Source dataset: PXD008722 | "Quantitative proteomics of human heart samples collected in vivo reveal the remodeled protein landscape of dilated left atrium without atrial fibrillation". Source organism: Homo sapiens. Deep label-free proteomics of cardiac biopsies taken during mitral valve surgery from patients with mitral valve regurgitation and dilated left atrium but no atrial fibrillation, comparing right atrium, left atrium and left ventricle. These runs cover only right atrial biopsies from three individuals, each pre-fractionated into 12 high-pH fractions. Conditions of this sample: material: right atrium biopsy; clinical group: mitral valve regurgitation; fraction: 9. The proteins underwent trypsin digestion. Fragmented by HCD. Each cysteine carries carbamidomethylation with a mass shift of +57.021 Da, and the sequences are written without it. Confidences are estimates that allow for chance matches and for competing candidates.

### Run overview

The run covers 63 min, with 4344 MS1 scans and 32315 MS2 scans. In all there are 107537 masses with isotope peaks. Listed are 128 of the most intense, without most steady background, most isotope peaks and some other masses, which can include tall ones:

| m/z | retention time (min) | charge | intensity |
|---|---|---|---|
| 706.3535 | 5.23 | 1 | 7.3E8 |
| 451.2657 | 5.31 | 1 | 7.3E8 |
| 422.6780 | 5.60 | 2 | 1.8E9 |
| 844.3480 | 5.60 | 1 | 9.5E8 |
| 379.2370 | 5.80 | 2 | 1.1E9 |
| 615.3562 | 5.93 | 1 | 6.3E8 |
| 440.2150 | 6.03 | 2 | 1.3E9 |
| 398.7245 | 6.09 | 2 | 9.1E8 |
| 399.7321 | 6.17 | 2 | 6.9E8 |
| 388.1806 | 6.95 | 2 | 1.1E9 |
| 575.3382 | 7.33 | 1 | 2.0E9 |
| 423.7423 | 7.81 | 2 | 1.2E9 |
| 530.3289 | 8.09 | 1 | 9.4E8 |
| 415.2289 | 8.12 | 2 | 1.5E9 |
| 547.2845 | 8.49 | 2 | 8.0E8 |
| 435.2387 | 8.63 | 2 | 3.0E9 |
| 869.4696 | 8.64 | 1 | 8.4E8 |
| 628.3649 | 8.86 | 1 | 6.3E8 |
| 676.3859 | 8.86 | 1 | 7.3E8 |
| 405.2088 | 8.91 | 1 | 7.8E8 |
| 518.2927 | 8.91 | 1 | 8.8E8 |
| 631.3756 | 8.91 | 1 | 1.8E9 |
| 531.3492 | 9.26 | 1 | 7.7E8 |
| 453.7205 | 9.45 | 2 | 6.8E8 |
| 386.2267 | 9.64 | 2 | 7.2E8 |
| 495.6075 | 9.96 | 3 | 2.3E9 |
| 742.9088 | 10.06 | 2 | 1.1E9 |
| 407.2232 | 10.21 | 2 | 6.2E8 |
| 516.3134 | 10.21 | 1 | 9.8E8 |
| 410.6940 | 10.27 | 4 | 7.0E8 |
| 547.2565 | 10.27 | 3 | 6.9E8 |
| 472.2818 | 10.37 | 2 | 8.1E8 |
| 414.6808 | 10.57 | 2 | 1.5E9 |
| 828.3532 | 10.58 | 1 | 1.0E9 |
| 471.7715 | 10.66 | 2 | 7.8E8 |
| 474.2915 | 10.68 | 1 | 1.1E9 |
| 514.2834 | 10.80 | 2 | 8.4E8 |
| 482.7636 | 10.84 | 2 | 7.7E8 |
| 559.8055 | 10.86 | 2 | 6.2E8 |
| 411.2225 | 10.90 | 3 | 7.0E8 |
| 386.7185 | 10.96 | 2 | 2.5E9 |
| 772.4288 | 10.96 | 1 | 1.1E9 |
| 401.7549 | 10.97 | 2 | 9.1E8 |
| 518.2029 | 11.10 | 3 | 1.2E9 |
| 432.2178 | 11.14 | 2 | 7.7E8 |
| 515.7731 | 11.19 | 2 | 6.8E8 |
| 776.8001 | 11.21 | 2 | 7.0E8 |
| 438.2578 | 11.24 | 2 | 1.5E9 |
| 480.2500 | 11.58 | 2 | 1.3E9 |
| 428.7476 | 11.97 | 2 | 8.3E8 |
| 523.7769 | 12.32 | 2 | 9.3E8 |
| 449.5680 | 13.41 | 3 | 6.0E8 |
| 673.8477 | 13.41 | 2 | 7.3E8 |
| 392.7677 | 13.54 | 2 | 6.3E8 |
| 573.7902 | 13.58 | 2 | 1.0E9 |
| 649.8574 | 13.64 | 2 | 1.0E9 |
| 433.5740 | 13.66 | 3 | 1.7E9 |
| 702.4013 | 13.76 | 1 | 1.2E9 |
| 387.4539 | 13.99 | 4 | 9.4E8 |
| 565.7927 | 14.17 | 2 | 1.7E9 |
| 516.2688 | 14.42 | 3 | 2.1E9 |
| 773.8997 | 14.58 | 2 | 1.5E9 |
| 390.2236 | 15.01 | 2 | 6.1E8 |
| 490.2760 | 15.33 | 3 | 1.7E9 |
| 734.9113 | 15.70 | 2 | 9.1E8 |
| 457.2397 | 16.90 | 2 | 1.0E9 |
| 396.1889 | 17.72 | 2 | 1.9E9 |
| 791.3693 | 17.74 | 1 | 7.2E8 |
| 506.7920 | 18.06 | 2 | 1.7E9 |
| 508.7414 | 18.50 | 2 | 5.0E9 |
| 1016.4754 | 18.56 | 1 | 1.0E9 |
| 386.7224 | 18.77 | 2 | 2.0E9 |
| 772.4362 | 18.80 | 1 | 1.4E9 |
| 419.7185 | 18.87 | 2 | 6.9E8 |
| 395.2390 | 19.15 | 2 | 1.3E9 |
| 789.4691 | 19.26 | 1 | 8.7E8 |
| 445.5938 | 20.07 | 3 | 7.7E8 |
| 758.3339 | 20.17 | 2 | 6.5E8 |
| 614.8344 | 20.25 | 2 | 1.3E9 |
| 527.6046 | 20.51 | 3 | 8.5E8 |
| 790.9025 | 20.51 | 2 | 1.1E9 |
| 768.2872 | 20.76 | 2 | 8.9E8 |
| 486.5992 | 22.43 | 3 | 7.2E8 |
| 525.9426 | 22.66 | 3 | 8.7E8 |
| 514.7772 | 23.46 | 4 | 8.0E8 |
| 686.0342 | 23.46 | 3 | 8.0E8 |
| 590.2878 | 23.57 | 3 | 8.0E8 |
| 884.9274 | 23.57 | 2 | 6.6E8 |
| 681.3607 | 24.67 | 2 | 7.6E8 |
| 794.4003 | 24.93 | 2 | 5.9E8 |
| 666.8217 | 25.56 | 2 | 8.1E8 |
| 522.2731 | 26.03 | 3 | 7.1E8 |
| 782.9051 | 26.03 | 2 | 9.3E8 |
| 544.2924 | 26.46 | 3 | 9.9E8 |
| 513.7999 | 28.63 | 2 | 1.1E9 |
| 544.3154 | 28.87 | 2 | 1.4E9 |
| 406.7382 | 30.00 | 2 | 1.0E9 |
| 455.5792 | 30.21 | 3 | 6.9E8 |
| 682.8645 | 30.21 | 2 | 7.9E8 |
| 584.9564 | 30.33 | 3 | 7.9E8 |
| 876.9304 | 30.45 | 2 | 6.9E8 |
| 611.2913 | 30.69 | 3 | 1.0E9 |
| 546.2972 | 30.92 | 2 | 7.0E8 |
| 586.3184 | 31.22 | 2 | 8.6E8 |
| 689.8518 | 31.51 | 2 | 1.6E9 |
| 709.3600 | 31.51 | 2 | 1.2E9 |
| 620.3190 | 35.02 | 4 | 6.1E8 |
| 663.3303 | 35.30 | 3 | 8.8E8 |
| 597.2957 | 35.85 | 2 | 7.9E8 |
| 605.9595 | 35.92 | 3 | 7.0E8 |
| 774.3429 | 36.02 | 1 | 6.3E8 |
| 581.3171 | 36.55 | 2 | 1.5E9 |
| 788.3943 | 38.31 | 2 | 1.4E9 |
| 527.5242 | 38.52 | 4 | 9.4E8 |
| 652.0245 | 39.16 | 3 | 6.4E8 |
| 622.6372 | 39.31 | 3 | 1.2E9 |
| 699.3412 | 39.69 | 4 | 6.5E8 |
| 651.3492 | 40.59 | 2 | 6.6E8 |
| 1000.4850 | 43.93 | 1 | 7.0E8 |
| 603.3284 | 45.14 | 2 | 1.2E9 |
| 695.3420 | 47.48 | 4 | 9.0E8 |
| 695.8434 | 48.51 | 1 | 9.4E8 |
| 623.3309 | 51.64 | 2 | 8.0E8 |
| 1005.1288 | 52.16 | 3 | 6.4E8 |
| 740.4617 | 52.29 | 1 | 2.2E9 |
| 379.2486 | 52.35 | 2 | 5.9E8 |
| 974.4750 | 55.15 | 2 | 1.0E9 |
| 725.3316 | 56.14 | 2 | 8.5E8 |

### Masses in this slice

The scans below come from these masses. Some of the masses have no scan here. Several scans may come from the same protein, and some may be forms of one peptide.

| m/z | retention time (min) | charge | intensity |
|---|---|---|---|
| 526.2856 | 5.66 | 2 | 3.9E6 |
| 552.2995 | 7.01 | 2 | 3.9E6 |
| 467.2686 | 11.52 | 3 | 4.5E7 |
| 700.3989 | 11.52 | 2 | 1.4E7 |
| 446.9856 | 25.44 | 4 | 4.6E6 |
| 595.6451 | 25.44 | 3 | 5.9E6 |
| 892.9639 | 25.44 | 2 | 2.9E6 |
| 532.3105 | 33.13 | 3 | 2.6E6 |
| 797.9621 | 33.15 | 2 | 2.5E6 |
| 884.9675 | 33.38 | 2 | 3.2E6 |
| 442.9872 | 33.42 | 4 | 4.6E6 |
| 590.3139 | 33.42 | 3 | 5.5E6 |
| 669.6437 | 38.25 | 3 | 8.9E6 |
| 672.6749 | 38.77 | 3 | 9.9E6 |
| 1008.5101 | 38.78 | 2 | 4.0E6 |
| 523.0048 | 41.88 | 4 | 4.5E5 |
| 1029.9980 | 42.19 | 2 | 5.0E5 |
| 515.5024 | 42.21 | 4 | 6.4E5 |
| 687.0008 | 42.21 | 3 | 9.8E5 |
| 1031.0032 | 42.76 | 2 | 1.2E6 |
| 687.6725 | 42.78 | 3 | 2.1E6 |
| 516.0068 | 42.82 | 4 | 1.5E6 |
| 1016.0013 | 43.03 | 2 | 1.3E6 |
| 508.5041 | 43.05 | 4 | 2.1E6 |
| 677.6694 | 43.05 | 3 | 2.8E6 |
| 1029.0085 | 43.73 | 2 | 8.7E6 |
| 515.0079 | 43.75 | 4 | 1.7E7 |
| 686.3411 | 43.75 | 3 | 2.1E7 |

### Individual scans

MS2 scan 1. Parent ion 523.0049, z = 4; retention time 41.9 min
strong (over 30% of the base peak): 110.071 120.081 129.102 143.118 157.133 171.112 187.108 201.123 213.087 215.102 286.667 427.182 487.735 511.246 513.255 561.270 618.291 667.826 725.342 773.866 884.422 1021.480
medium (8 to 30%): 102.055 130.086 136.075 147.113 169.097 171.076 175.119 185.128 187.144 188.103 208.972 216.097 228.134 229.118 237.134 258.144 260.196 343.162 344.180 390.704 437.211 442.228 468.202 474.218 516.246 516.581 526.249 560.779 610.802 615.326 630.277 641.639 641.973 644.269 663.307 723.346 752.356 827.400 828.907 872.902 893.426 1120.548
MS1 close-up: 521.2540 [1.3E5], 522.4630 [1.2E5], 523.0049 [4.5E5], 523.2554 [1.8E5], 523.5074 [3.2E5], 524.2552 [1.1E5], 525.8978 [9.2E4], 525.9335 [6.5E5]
Fragment annotation: 110.071 [immonium H] | 129.102 [y1-H2O] | 130.086 [y1-NH3] | 147.113 [y1] | 187.108 [a2] | 215.102 [b2] | 260.196 [y2] | 343.162 [int. DIN] | 427.182 [int. PDVD] | 442.228 [b4] | 511.246 [y8++] | 516.246 [y13+++] | 516.581 [y13+++ isotope] | 526.249 [b5-NH3] | 560.779 [y9++] | 615.326 [y4] | 618.291 [y10++] | 663.307 [int. PDVDVH] | 667.826 [y11++] | 725.342 [y12++] | 773.866 [y13++] | 827.400 [y6] | 872.902 [y15-NH3++] | 884.422 [y7] | 1021.480 [y8] | 1120.548 [y9]
Peptide matches:
1. VDINTPDVDVHGPDW[Dioxidation]HLK 85%
From: Neuroblast differentiation-associated protein AHNAK (AHNAK, Q09666)

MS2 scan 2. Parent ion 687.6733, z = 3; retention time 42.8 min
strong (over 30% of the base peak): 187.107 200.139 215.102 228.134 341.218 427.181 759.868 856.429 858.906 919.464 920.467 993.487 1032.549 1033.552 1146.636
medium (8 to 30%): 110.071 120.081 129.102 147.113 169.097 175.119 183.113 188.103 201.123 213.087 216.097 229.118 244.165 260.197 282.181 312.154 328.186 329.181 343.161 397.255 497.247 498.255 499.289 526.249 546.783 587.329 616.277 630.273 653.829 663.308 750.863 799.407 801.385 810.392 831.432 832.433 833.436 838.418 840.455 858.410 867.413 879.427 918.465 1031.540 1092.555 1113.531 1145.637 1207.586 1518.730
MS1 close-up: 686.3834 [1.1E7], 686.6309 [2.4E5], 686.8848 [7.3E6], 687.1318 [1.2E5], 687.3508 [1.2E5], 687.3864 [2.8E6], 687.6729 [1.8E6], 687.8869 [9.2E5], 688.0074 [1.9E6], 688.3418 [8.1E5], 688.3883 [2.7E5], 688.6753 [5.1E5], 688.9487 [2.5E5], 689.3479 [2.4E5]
Against scan 1, the neutral mass is about 27.99 Da lighter. The peaks in common include that scan's b2, y1 and y2. Moved by the same mass, divided by the ion's charge: that scan's y4 to 587.329, y6 to 799.407, y7 to 856.429, y8 to 993.487, y8++ to 497.247.
Fragment annotation: 110.071 [immonium H] | 129.102 [y1-H2O] | 147.113 [y1] | 187.107 [a2] | 188.103 [int. NT-CO] | 200.139 [int. IN-CO] | 201.123 [int. DI-CO] | 213.087 [int. PD] | 215.102 [b2] | 216.097 [int. NT] | 228.134 [int. IN] | 229.118 [int. DI] | 260.197 [y2] | 312.154 [int. PDV] | 328.186 [b3] | 329.181 [int. INT] | 343.161 [int. DIN] | 397.255 [y3] | 427.181 [int. PDVD] | 497.247 [y8++] | 526.249 [b5-NH3] | 546.783 [y9++] | 587.329 [y4] | 653.829 [y11++] | 663.308 [int. PDVDVH] | 750.863 [y13-H2O++] | 759.868 [y13++] | 799.407 [y6] | 801.385 [y14-H2O++] | 810.392 [y14++] | 838.418 [y7-H2O] | 856.429 [y7] | 858.410 [y15-H2O++] | 858.906 [y15-NH3++] | 867.413 [y15++] | 993.487 [y8] | 1092.555 [y9] | 1207.586 [y10] | 1518.730 [y13]
Peptide matches:
1. VDINTPDVDVHGPDW[Trp->Kynurenin]HLK 90%
From: Neuroblast differentiation-associated protein AHNAK (AHNAK, Q09666)

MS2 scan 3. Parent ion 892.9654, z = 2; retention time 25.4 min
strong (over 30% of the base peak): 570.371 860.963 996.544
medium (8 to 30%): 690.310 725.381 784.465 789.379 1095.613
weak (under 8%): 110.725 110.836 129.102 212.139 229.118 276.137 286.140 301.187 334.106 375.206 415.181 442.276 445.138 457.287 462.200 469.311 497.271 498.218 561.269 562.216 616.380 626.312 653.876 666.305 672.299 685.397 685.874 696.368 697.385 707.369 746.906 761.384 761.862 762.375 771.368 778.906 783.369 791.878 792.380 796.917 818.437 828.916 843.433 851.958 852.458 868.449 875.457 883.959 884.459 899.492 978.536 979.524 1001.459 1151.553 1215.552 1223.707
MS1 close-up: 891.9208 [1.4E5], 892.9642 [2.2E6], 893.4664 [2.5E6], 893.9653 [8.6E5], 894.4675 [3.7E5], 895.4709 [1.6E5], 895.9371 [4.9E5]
Fragment annotation: 129.102 [y1-H2O] | 229.118 [b2] | 276.137 [int. M[Oxidation]K] | 286.140 [b3] | 301.187 [y3] | 334.106 [int. GEM[Oxidation]] | 375.206 [int. M[Oxidation]KV] | 415.181 [b4] | 457.287 [y4] | 462.200 [int. GEM[Oxidation]K] | 498.218 [b5-CH4SO] | 562.216 [b5] | 570.371 [y5] | 626.312 [b6-CH4SO] | 653.876 [y12-CH4SO++] | 672.299 [b6-H2O] | 685.397 [y6] | 685.874 [y12++] | 690.310 [b6] | 696.368 [int. PDVDIR] | 725.381 [b7-CH4SO] | 746.906 [y14-CH4SO++] | 761.384 [a7] | 762.375 [b14-H2O++] | 771.368 [b7-H2O] | 778.906 [y14++] | 784.465 [y7] | 789.379 [b7] | 843.433 [y15++] | 860.963 [p-CH4SO++] | 883.959 [p-H2O++] | 884.459 [p-H2O++ isotope] | 899.492 [y8] | 978.536 [y9-H2O] | 979.524 [y9-NH3] | 996.544 [y9] | 1001.459 [b9] | 1095.613 [y10] | 1151.553 [b11-CH4SO] | 1215.552 [b11] | 1223.707 [y11]
Peptide matches:
1. VEGEM[Oxidation]KVPDVDIRGPK 99%
From: Neuroblast differentiation-associated protein AHNAK (AHNAK, Q09666)

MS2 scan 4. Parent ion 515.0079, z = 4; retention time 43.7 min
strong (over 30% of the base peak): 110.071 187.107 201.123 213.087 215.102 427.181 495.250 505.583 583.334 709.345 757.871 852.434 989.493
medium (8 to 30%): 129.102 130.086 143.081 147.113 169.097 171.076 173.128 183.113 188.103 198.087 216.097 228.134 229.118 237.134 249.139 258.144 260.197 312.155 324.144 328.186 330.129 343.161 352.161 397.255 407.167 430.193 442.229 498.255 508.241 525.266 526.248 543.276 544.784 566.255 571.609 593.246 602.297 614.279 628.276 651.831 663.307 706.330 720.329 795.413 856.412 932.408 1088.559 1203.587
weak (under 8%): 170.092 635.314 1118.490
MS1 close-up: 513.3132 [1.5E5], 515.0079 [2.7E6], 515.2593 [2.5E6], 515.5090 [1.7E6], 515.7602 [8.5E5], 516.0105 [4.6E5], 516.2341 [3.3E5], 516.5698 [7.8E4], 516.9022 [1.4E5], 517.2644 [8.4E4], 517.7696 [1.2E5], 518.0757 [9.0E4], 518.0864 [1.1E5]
Against scan 2, the neutral mass is about 4.00 Da lighter. Shared peaks include scan 2's b2, b3, y1, y2 and y3. Moved by the same mass, divided by the ion's charge: scan 2's y4 to 583.334, y6 to 795.413, y7 to 852.434, y8 to 989.493, y8++ to 495.250.
Fragment annotation: 110.071 [immonium H] | 129.102 [y1-H2O] | 130.086 [y1-NH3] | 147.113 [y1] | 187.107 [a2] | 188.103 [int. NT-CO] | 198.087 [int. NT-H2O] | 201.123 [int. DI-CO] | 213.087 [int. PD] | 215.102 [b2] | 216.097 [int. NT] | 228.134 [int. IN] | 229.118 [int. DI] | 237.134 [int. VH] | 260.197 [y2] | 312.155 [int. PDV] | 324.144 [int. WH] | 328.186 [b3] | 330.129 [int. DVD] | 343.161 [int. DIN] | 352.161 [int. DVH] | 397.255 [y3] | 407.167 [int. HGPD] | 427.181 [int. PDVD] | 442.229 [b4] | 495.250 [y8++] | 505.583 [y13+++] | 525.266 [b5-H2O] | 526.248 [b5-NH3] | 543.276 [b5] | 544.784 [y9++] | 583.334 [y4] | 602.297 [y10++] | 651.831 [y11++] | 663.307 [int. PDVDVH] | 709.345 [y12++] | 757.871 [y13++] | 795.413 [y6] | 852.434 [y7] | 856.412 [y15-H2O++] | 989.493 [y8] | 1088.559 [y9] | 1203.587 [y10]
Peptide matches:
1. VDINTPDVDVHGPDWHLK 99%
From: Neuroblast differentiation-associated protein AHNAK (AHNAK, Q09666)

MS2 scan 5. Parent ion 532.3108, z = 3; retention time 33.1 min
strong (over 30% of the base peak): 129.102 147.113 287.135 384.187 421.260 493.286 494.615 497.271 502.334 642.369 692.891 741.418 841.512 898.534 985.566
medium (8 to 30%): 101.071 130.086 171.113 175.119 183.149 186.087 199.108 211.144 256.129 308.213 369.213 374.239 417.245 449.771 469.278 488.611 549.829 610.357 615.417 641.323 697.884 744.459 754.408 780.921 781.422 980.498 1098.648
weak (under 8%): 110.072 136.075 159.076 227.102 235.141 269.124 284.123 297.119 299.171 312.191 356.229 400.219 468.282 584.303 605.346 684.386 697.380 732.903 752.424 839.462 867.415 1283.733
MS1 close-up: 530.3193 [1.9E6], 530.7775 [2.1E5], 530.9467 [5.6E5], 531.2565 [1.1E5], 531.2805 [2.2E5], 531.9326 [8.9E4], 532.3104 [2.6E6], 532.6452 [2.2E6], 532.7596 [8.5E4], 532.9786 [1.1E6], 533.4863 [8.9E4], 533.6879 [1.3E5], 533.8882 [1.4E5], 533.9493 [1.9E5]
Fragment annotation: 101.071 [immonium Q] | 129.102 [y1-H2O] | 130.086 [y1-NH3] | 147.113 [y1] | 159.076 [int. TG] | 171.113 [int. GL] | 183.149 [a2] | 186.087 [int. GQ] | 199.108 [int. PT] | 211.144 [b2] | 227.102 [int. PE] | 256.129 [int. PTG] | 269.124 [int. TGQ-H2O] | 284.123 [int. GPE] | 287.135 [int. TGQ] | 299.171 [int. GQI] | 308.213 [y6++] | 312.191 [b3] | 356.229 [y4-H2O] | 369.213 [b4] | 374.239 [y4] | 384.187 [int. PTGQ] | 400.219 [int. TGQI] | 421.260 [y8++] | 449.771 [y9++] | 468.282 [int. PEIK] | 469.278 [a5] | 493.286 [y10++] | 494.615 [y15+++] | 497.271 [b5] | 502.334 [y5] | 549.829 [y11++] | 584.303 [int. PTGQIS] | 605.346 [y12-NH3++] | 610.357 [b6] | 615.417 [y6] | 642.369 [y13++] | 692.891 [y14++] | 697.380 [b7] | 732.903 [y15-NH3++] | 741.418 [y15++] | 744.459 [y7] | 754.408 [b8] | 841.512 [y8] | 898.534 [y9] | 980.498 [b10] | 985.566 [y10] | 1098.648 [y11] | 1283.733 [y13]
Peptide matches:
1. LPTGQISGPEIKGGLK 99%
From: Neuroblast differentiation-associated protein AHNAK (AHNAK, Q09666)

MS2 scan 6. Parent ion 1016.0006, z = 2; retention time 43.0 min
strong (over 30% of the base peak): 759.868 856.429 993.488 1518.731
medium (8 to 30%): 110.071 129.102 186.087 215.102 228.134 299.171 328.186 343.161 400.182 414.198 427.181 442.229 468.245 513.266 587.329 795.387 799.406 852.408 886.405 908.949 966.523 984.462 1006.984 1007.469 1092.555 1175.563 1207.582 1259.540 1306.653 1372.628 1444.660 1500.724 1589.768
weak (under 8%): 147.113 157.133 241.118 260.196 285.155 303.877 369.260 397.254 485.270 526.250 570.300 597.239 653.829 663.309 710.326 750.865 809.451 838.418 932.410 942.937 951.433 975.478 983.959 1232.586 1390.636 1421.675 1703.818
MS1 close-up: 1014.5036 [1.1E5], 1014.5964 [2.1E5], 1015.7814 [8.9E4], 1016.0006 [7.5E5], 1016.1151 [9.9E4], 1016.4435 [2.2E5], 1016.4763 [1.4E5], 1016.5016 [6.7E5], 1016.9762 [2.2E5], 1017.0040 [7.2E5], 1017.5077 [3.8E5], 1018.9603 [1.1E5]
Fragment annotation: 110.071 [immonium H] | 129.102 [y1-H2O] | 147.113 [y1] | 186.087 [int. NA] | 215.102 [b2] | 228.134 [int. IN] | 260.196 [y2] | 299.171 [int. INA] | 328.186 [b3] | 343.161 [int. DIN] | 397.254 [y3] | 414.198 [int. DINA] | 427.181 [int. PDVD] | 442.229 [b4] | 485.270 [a5] | 513.266 [b5] | 526.250 [int. PDVDV] | 570.300 [y4-NH3] | 587.329 [y4] | 653.829 [y11++] | 663.309 [int. PDVDVH] | 750.865 [y13-H2O++] | 759.868 [y13++] | 795.387 [y14++] | 799.406 [y6] | 838.418 [y7-H2O] | 852.408 [y15++] | 856.429 [y7] | 886.405 [b16++] | 908.949 [y16++] | 942.937 [b17++] | 975.478 [y8-H2O] | 993.488 [y8] | 1006.984 [p-H2O++] | 1092.555 [y9] | 1175.563 [b11] | 1207.582 [y10] | 1232.586 [b12] | 1306.653 [y11] | 1421.675 [y12] | 1444.660 [b14] | 1500.724 [y13-H2O] | 1518.731 [y13] | 1589.768 [y14] | 1703.818 [y15]
Peptide matches:
1. VDINAPDVDVHGPDW[Trp->Kynurenin]HLK 90%
From: Neuroblast differentiation-associated protein AHNAK (AHNAK, Q09666)

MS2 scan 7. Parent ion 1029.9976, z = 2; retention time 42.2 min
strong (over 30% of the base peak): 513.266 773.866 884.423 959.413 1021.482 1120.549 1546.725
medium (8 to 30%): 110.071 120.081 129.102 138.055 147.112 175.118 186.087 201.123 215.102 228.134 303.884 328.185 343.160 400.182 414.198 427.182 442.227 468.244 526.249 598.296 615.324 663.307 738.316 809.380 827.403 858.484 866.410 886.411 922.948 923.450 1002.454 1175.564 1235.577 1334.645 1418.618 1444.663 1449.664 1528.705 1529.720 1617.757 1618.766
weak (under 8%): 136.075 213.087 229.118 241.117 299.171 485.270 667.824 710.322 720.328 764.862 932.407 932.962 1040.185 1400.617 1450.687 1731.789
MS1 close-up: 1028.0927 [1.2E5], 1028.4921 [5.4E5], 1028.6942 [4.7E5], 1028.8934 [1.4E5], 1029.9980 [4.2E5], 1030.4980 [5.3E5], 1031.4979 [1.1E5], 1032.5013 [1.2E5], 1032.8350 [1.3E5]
Relative to scan 6, this peptide measures about 27.99 Da heavier. Shared peaks include scan 6's b2, b3, b4, b5, b11, b14 and y1. Shifted by that mass: scan 6's y4 to 615.324, y6 to 827.403, y7 to 884.423, y8 to 1021.482, y9 to 1120.549.
Fragment annotation: 110.071 [immonium H] | 129.102 [y1-H2O] | 147.112 [y1] | 186.087 [int. NA] | 201.123 [int. DI-CO] | 213.087 [int. PD] | 215.102 [b2] | 228.134 [int. IN] | 229.118 [int. DI] | 299.171 [int. INA] | 328.185 [b3] | 343.160 [int. DIN] | 414.198 [int. DINA] | 427.182 [int. PDVD] | 442.227 [b4] | 485.270 [a5] | 513.266 [b5] | 526.249 [int. PDVDV] | 598.296 [y4-NH3] | 615.324 [y4] | 663.307 [int. PDVDVH] | 667.824 [y11++] | 764.862 [y13-H2O++] | 773.866 [y13++] | 809.380 [y14++] | 827.403 [y6] | 866.410 [y15++] | 884.423 [y7] | 922.948 [y16++] | 923.450 [y16++ isotope] | 1021.482 [y8] | 1120.549 [y9] | 1175.564 [b11] | 1235.577 [y10] | 1334.645 [y11] | 1444.663 [b14] | 1449.664 [y12] | 1528.705 [y13-H2O] | 1529.720 [y13-H2O isotope] | 1546.725 [y13] | 1617.757 [y14] | 1618.766 [y14 isotope] | 1731.789 [y15]
Peptide matches:
1. VDINAPDVDVHGPDW[Dioxidation]HLK 85%
From: Neuroblast differentiation-associated protein AHNAK (AHNAK, Q09666)

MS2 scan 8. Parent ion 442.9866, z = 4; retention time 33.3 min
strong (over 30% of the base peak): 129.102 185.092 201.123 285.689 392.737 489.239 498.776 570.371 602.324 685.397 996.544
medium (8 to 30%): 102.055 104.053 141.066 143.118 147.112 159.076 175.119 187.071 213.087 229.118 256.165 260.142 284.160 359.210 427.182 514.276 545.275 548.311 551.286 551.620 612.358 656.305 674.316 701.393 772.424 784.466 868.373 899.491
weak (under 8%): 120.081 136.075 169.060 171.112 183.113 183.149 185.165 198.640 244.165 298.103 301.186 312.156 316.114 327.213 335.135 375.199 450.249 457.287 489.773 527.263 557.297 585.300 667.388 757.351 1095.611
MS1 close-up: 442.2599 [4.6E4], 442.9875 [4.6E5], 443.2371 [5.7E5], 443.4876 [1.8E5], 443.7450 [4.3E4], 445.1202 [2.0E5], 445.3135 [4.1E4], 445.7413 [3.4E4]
Against scan 3, the neutral mass is about 16.00 Da lighter. Shared peaks include that scan's y3, y4, y5, y6, y7, y8, y9 and y10. Shifted by that mass: scan 3's b6 to 674.316.
Fragment annotation: 102.055 [immonium E] | 104.053 [immonium M] | 129.102 [y1-H2O] | 147.112 [y1] | 159.076 [int. EG-CO] | 169.060 [int. EG-H2O] | 185.092 [int. PD-CO] | 187.071 [int. EG] | 201.123 [a2] | 213.087 [int. PD] | 229.118 [b2] | 244.165 [y2] | 260.142 [int. MK] | 284.160 [y3-NH3] | 285.689 [y5++] | 298.103 [int. EGE-H2O] | 301.186 [y3] | 312.156 [int. VPD] | 316.114 [int. EGE] | 327.213 [int. IRG] | 359.210 [int. MKV] | 392.737 [y7++] | 427.182 [int. PDVD] | 450.249 [y8++] | 457.287 [y4] | 489.773 [y9-H2O++] | 498.776 [y9++] | 514.276 [y14+++] | 548.311 [y10++] | 570.371 [y5] | 612.358 [y11++] | 656.305 [b6-H2O] | 667.388 [y6-H2O] | 674.316 [b6] | 685.397 [y6] | 784.466 [y7] | 899.491 [y8] | 996.544 [y9] | 1095.611 [y10]
Peptide matches:
1. VEGEMKVPDVDIRGPK 99%
From: Neuroblast differentiation-associated protein AHNAK (AHNAK, Q09666)

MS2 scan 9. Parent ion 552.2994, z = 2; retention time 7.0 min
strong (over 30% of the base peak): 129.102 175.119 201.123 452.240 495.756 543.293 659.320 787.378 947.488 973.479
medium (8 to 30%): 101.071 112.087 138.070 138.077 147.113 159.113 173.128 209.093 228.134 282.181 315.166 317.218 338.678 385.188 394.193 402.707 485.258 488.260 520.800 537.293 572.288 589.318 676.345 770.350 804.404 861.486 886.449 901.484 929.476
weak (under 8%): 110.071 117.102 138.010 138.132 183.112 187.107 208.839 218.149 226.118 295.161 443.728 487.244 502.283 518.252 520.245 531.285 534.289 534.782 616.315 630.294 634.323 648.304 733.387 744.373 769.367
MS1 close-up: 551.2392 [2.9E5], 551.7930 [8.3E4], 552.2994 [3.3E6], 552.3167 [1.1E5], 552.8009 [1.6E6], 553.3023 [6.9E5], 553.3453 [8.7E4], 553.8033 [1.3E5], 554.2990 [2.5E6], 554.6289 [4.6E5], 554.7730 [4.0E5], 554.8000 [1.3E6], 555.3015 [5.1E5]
Fragment annotation: 101.071 [immonium Q] | 112.087 [immonium R-NH3] | 159.113 [int. SV-CO] | 173.128 [a2] | 175.119 [y1] | 183.112 [b2-H2O] | 187.107 [int. SV] | 201.123 [b2] | 228.134 [int. VQ] | 282.181 [b3-H2O] | 295.161 [y5++] | 315.166 [int. SVQ] | 338.678 [y6++] | 394.193 [y7-NH3++] | 402.707 [y7++] | 443.728 [y8-NH3++] | 452.240 [y8++] | 485.258 [y4-NH3] | 487.244 [y9-NH3++] | 495.756 [y9++] | 502.283 [y4] | 543.293 [p-H2O++] | 572.288 [y5-NH3] | 589.318 [y5] | 659.320 [y6-NH3] | 676.345 [y6] | 787.378 [y7-NH3] | 804.404 [y7] | 886.449 [y8-NH3] | 901.484 [a9] | 929.476 [b9] | 973.479 [y9-NH3]
Peptide matches:
1. LSVQSSGNRR 99%
From: Exocyst complex component 1 (EXOC1, Q9NV70)

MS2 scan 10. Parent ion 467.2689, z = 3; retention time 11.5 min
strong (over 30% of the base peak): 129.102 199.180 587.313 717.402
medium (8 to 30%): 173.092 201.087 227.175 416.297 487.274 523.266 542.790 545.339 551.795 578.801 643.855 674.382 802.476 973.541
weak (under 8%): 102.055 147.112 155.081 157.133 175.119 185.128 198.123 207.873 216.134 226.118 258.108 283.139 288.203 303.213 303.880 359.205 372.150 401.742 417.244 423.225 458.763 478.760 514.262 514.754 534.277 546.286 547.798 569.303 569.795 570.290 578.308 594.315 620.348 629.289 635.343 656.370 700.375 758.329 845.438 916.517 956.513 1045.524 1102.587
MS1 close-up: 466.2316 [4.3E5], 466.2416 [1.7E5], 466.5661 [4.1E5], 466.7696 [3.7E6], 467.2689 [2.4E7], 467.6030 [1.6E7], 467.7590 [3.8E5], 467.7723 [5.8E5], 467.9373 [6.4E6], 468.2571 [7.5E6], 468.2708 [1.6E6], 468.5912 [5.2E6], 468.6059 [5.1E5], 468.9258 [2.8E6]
Fragment annotation: 102.055 [immonium E] | 129.102 [y1-H2O] | 147.112 [y1] | 157.133 [int. IA-CO] | 173.092 [int. AE-CO] | 185.128 [int. IA] | 199.180 [a2] | 201.087 [int. AE] | 227.175 [b2] | 258.108 [int. AEG] | 303.213 [y2] | 372.150 [int. AEGN] | 401.742 [y6++] | 416.297 [y3] | 458.763 [y7++] | 478.760 [y8-NH3++] | 487.274 [y8++] | 542.790 [y9-H2O++] | 545.339 [y4] | 551.795 [y9++] | 578.308 [y10-H2O++] | 578.801 [y10-NH3++] | 587.313 [y10++] | 635.343 [y11-NH3++] | 643.855 [y11++] | 656.370 [y5-H2O] | 674.382 [y5] | 802.476 [y6] | 916.517 [y7] | 956.513 [y8-NH3] | 973.541 [y8] | 1102.587 [y9]
Peptide matches:
1. LIAEGNKEELRK 99%
From: Phosphopentomutase (PGM2, Q96G03)

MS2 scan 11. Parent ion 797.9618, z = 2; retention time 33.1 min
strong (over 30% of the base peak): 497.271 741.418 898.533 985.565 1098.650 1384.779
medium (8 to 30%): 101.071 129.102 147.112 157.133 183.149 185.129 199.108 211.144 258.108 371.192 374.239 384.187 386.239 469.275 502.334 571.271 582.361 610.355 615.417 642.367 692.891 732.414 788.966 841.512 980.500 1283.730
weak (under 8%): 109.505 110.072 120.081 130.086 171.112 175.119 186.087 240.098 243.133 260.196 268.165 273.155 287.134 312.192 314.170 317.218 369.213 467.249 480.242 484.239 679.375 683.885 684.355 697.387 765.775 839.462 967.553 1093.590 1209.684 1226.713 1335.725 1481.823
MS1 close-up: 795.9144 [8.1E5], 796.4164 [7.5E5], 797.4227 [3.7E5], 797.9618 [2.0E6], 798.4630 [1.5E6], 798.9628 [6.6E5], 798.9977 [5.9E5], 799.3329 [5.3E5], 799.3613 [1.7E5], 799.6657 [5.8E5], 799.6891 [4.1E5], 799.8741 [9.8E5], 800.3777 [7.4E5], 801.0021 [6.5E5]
Same neutral mass as scan 5, at another charge and at about the same time. Recurring here: scan 5's y8, y9, y10, y11, y13, y13++, y14++ and y15++.
Fragment annotation: 101.071 [immonium Q] | 129.102 [y1-H2O] | 130.086 [y1-NH3] | 147.112 [y1] | 171.112 [int. GL] | 183.149 [a2] | 186.087 [int. GQ] | 199.108 [int. PT] | 211.144 [b2] | 243.133 [int. EI] | 260.196 [y2] | 287.134 [int. TGQ] | 312.192 [b3] | 317.218 [y3] | 369.213 [b4] | 374.239 [y4] | 384.187 [int. PTGQ] | 469.275 [a5] | 480.242 [b5-NH3] | 497.271 [b5] | 502.334 [y5] | 582.361 [a6] | 610.355 [b6] | 615.417 [y6] | 642.367 [y13++] | 679.375 [b7-H2O] | 683.885 [y14-H2O++] | 692.891 [y14++] | 697.387 [b7] | 732.414 [y15-H2O++] | 741.418 [y15++] | 841.512 [y8] | 898.533 [y9] | 967.553 [y10-H2O] | 980.500 [b10] | 985.565 [y10] | 1093.590 [b11] | 1098.650 [y11] | 1209.684 [y12-NH3] | 1226.713 [y12] | 1283.730 [y13] | 1335.725 [b14] | 1384.779 [y14] | 1481.823 [y15]
Peptide matches:
1. LPTGQISGPEIKGGLK 99%
From: Neuroblast differentiation-associated protein AHNAK (AHNAK, Q09666)

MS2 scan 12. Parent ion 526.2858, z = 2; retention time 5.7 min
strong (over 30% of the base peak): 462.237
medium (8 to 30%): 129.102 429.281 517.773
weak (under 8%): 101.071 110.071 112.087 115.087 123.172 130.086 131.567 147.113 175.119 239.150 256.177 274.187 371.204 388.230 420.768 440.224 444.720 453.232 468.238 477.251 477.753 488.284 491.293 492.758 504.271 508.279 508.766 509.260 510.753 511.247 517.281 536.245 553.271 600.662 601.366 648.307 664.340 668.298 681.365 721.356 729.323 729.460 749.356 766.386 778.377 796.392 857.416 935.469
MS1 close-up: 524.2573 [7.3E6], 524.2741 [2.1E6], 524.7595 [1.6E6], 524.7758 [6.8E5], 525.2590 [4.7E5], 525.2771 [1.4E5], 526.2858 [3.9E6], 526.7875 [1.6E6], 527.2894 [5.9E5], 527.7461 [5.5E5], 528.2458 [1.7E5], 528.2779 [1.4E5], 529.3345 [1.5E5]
Fragment annotation: 112.087 [immonium R-NH3] | 129.102 [y1-H2O] | 130.086 [y1-NH3] | 147.113 [y1] | 239.150 [b2-NH3] | 256.177 [b2] | 371.204 [b3] | 444.720 [b7-NH3++] | 453.232 [b7++] | 468.238 [y7-NH3++] | 491.293 [y4] | 517.281 [p-H2O++] | 517.773 [p-NH3++] | 648.307 [b5] | 664.340 [y5-NH3] | 681.365 [y5] | 721.356 [a6] | 749.356 [b6] | 778.377 [y6-H2O] | 796.392 [y6] | 935.469 [y7-NH3]
Peptide matches:
1. VRDW[Trp->Kynurenin]STRK 90%
From: Scaffold protein ILK (ILK, Q13418)

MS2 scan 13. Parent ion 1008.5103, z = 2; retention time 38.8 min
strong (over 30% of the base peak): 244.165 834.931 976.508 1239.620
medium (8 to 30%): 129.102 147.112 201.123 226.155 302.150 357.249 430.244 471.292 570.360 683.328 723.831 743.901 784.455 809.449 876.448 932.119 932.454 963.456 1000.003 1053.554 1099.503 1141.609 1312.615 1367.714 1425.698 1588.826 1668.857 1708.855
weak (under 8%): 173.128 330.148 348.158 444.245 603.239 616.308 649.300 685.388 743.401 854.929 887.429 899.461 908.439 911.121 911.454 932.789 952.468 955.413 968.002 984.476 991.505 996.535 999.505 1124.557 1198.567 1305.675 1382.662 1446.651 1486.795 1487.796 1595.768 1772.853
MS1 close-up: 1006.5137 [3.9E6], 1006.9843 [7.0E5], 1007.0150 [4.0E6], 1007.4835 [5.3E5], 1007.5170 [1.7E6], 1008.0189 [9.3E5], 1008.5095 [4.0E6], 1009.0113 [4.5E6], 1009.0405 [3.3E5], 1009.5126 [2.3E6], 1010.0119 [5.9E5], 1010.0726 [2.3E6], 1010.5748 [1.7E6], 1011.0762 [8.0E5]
Fragment annotation: 129.102 [y1-H2O] | 147.112 [y1] | 173.128 [a2] | 201.123 [b2] | 226.155 [y2-H2O] | 244.165 [y2] | 302.150 [int. PGF] | 330.148 [b3-H2O] | 348.158 [b3] | 357.249 [y3] | 430.244 [int. PGFK] | 471.292 [y4] | 570.360 [y5] | 616.308 [int. PGFKGE] | 649.300 [b6] | 685.388 [y6] | 723.831 [b14++] | 784.455 [y7] | 834.931 [y16++] | 899.461 [b9-CH4SO] | 963.456 [b9] | 976.508 [p-CH4SO++] | 996.535 [y9] | 999.505 [p-H2O++] | 1000.003 [p-NH3++] | 1053.554 [y10] | 1239.620 [y12] | 1367.714 [y13] | 1382.662 [b14-CH4SO] | 1446.651 [b14] | 1595.768 [b16-CH4SO] | 1668.857 [y16] | 1708.855 [b17-CH4SO] | 1772.853 [b17]
Peptide matches:
1. ISM[Oxidation]PGFKGEGPDVDVNLPK 99%
From: Neuroblast differentiation-associated protein AHNAK (AHNAK, Q09666)

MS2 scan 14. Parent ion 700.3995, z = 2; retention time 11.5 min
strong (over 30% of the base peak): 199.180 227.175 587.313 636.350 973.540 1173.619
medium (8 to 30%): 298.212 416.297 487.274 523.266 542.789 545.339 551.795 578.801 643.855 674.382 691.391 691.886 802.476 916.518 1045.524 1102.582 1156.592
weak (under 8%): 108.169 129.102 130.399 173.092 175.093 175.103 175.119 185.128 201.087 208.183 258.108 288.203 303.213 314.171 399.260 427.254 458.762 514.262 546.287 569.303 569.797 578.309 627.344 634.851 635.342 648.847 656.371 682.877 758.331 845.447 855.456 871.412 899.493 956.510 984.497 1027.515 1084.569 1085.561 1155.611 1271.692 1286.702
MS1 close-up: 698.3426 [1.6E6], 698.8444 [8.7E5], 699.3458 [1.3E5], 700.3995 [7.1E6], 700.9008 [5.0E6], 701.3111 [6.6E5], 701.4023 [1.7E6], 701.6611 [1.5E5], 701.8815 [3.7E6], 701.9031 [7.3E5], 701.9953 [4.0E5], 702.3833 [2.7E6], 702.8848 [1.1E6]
The same neutral mass as scan 10, in a different charge state and at about the same time. The peaks in common include scan 10's y7, y7++, y8, y8++, y9, y9++, y10++ and y11++.
Fragment annotation: 129.102 [y1-H2O] | 173.092 [int. AE-CO] | 185.128 [int. IA] | 199.180 [a2] | 201.087 [int. AE] | 227.175 [b2] | 258.108 [int. AEG] | 298.212 [b3] | 303.213 [y2] | 314.171 [int. IAE] | 399.260 [a4] | 416.297 [y3] | 427.254 [b4] | 458.762 [y7++] | 487.274 [y8++] | 542.789 [y9-H2O++] | 545.339 [y4] | 551.795 [y9++] | 578.309 [y10-H2O++] | 578.801 [y10-NH3++] | 587.313 [y10++] | 627.344 [b11++] | 634.851 [y11-H2O++] | 635.342 [y11-NH3++] | 643.855 [y11++] | 656.371 [y5-H2O] | 674.382 [y5] | 691.391 [p-H2O++] | 691.886 [p-NH3++] | 802.476 [y6] | 855.456 [b8] | 899.493 [y7-NH3] | 916.518 [y7] | 956.510 [y8-NH3] | 973.540 [y8] | 984.497 [b9] | 1084.569 [y9-H2O] | 1085.561 [y9-NH3] | 1102.582 [y9] | 1155.611 [y10-H2O] | 1156.592 [y10-NH3] | 1173.619 [y10] | 1286.702 [y11]
Peptide matches:
1. LIAEGNKEELRK 99%
From: Phosphopentomutase (PGM2, Q96G03)

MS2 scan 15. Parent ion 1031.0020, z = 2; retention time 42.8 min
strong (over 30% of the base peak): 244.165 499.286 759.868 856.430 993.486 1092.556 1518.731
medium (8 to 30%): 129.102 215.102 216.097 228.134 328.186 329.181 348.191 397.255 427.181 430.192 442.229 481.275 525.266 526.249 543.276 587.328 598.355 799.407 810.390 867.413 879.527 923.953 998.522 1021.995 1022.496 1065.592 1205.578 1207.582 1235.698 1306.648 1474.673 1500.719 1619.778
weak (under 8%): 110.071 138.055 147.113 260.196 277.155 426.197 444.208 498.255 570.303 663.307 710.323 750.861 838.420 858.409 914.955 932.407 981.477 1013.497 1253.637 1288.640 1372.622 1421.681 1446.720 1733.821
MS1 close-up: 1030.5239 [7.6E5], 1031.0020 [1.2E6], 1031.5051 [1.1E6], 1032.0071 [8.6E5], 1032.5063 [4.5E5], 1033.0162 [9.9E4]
Same neutral mass as scan 2, in a different charge state and at about the same time. Recurring here: scan 2's y7, y8, y9, y10, y13, y13++, y14++ and y15++.
Fragment annotation: 110.071 [immonium H] | 129.102 [y1-H2O] | 147.113 [y1] | 215.102 [b2] | 216.097 [int. NT] | 228.134 [int. IN] | 260.196 [y2] | 328.186 [b3] | 329.181 [int. INT] | 397.255 [y3] | 427.181 [int. PDVD] | 442.229 [b4] | 444.208 [int. DINT] | 525.266 [b5-H2O] | 526.249 [b5-NH3] | 543.276 [b5] | 570.303 [y4-NH3] | 587.328 [y4] | 663.307 [int. PDVDVH] | 750.861 [y13-H2O++] | 759.868 [y13++] | 799.407 [y6] | 810.390 [y14++] | 838.420 [y7-H2O] | 856.430 [y7] | 858.409 [y15-H2O++] | 867.413 [y15++] | 914.955 [y16-H2O++] | 923.953 [y16++] | 981.477 [y17++] | 993.486 [y8] | 1021.995 [p-H2O++] | 1022.496 [p-NH3++] | 1092.556 [y9] | 1205.578 [b11] | 1207.582 [y10] | 1288.640 [y11-H2O] | 1306.648 [y11] | 1421.681 [y12] | 1474.673 [b14] | 1500.719 [y13-H2O] | 1518.731 [y13] | 1619.778 [y14] | 1733.821 [y15]
Peptide matches:
1. VDINTPDVDVHGPDW[Trp->Kynurenin]HLK 90%
From: Neuroblast differentiation-associated protein AHNAK (AHNAK, Q09666)

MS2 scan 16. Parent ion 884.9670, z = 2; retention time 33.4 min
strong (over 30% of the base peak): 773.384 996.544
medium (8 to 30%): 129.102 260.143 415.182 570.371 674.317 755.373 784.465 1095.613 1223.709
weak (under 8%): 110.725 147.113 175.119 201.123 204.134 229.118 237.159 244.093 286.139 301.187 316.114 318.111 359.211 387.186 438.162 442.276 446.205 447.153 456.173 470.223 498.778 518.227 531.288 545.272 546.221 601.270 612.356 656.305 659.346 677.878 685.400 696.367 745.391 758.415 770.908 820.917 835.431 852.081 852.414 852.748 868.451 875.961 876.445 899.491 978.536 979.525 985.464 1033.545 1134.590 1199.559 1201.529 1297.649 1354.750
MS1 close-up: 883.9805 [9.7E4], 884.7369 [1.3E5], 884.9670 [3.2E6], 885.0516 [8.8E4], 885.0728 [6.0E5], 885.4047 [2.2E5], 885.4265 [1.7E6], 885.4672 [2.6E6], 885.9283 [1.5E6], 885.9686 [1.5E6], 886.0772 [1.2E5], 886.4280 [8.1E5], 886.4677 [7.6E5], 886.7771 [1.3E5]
Same neutral mass as scan 8, in a different charge state and at about the same time. Shared peaks include scan 8's y5, y6, y7, y8, y9, y9++, y10 and y11++.
Fragment annotation: 129.102 [y1-H2O] | 147.113 [y1] | 201.123 [a2] | 229.118 [b2] | 260.143 [int. MK] | 286.139 [b3] | 301.187 [y3] | 316.114 [int. EGE] | 318.111 [int. GEM] | 359.211 [int. MKV] | 387.186 [a4] | 415.182 [b4] | 446.205 [int. GEMK] | 447.153 [int. EGEM] | 498.778 [y9++] | 518.227 [a5] | 546.221 [b5] | 570.371 [y5] | 612.356 [y11++] | 656.305 [b6-H2O] | 674.317 [b6] | 677.878 [y12++] | 685.400 [y6] | 696.367 [int. PDVDIR] | 745.391 [a7] | 755.373 [b7-H2O] | 770.908 [y14++] | 773.384 [b7] | 784.465 [y7] | 835.431 [y15++] | 875.961 [p-H2O++] | 876.445 [p-NH3++] | 899.491 [y8] | 978.536 [y9-H2O] | 979.525 [y9-NH3] | 985.464 [b9] | 996.544 [y9] | 1095.613 [y10] | 1199.559 [b11] | 1223.709 [y11] | 1354.750 [y12]
Peptide matches:
1. VEGEMKVPDVDIRGPK 99%
From: Neuroblast differentiation-associated protein AHNAK (AHNAK, Q09666)
Apparently also in the isolation window: QDAGTYTFQVQNNVGK, 2+, precursor 885.43. Ions: 204.134 [y2] | 244.093 [b2] | 531.288 [y5] | 659.346 [y6] | 758.415 [y7] | 1033.545 [y9] | 1134.590 [y10] | 1297.649 [y11]

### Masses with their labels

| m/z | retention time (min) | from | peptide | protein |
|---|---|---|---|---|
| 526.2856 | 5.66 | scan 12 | VRDW[Trp->Kynurenin]STRK | ILK |
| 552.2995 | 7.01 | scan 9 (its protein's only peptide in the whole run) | LSVQSSGNRR | EXOC1 (rests on one peptide) |
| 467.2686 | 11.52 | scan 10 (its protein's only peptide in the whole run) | LIAEGNKEELRK | PGM2 (rests on one peptide) |
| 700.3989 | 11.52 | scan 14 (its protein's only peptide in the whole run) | LIAEGNKEELRK | PGM2 (rests on one peptide) |
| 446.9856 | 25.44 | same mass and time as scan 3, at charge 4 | VEGEM[Oxidation]KVPDVDIRGPK | AHNAK |
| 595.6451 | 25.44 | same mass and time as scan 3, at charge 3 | VEGEM[Oxidation]KVPDVDIRGPK | AHNAK |
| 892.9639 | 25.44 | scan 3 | VEGEM[Oxidation]KVPDVDIRGPK | AHNAK |
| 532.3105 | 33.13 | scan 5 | LPTGQISGPEIKGGLK | AHNAK |
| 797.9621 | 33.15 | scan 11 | LPTGQISGPEIKGGLK | AHNAK |
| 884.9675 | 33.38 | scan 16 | VEGEMKVPDVDIRGPK | AHNAK |
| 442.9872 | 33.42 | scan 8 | VEGEMKVPDVDIRGPK | AHNAK |
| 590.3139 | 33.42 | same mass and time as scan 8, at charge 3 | VEGEMKVPDVDIRGPK | AHNAK |
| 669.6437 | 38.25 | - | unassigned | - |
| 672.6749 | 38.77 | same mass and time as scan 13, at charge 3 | ISM[Oxidation]PGFKGEGPDVDVNLPK | AHNAK |
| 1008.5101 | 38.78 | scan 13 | ISM[Oxidation]PGFKGEGPDVDVNLPK | AHNAK |
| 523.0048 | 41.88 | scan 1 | VDINTPDVDVHGPDW[Dioxidation]HLK | AHNAK |
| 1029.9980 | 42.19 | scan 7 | VDINAPDVDVHGPDW[Dioxidation]HLK | AHNAK |
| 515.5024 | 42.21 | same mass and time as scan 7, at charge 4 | VDINAPDVDVHGPDW[Dioxidation]HLK | AHNAK |
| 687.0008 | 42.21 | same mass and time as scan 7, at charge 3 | VDINAPDVDVHGPDW[Dioxidation]HLK | AHNAK |
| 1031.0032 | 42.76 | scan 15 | VDINTPDVDVHGPDW[Trp->Kynurenin]HLK | AHNAK |
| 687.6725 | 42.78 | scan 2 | VDINTPDVDVHGPDW[Trp->Kynurenin]HLK | AHNAK |
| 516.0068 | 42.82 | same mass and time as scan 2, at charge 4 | VDINTPDVDVHGPDW[Trp->Kynurenin]HLK | AHNAK |
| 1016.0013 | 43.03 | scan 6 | VDINAPDVDVHGPDW[Trp->Kynurenin]HLK | AHNAK |
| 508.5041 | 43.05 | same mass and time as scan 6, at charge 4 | VDINAPDVDVHGPDW[Trp->Kynurenin]HLK | AHNAK |
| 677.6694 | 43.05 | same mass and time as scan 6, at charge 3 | VDINAPDVDVHGPDW[Trp->Kynurenin]HLK | AHNAK |
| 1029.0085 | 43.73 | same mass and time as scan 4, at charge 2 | VDINTPDVDVHGPDWHLK | AHNAK |
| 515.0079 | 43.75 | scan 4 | VDINTPDVDVHGPDWHLK | AHNAK |
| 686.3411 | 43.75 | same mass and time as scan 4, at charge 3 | VDINTPDVDVHGPDWHLK | AHNAK |

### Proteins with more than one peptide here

- Scans 1, 2, 3, 4, 5, 6, 7, 8, 11, 13, 15 and 16: 5 peptides of Neuroblast differentiation-associated protein AHNAK (AHNAK, Q09666). These scans cover residues 2209-2224, 2774-2792, 3584-3601, 4762-4779 and 5513-5528 of its 5890 residues.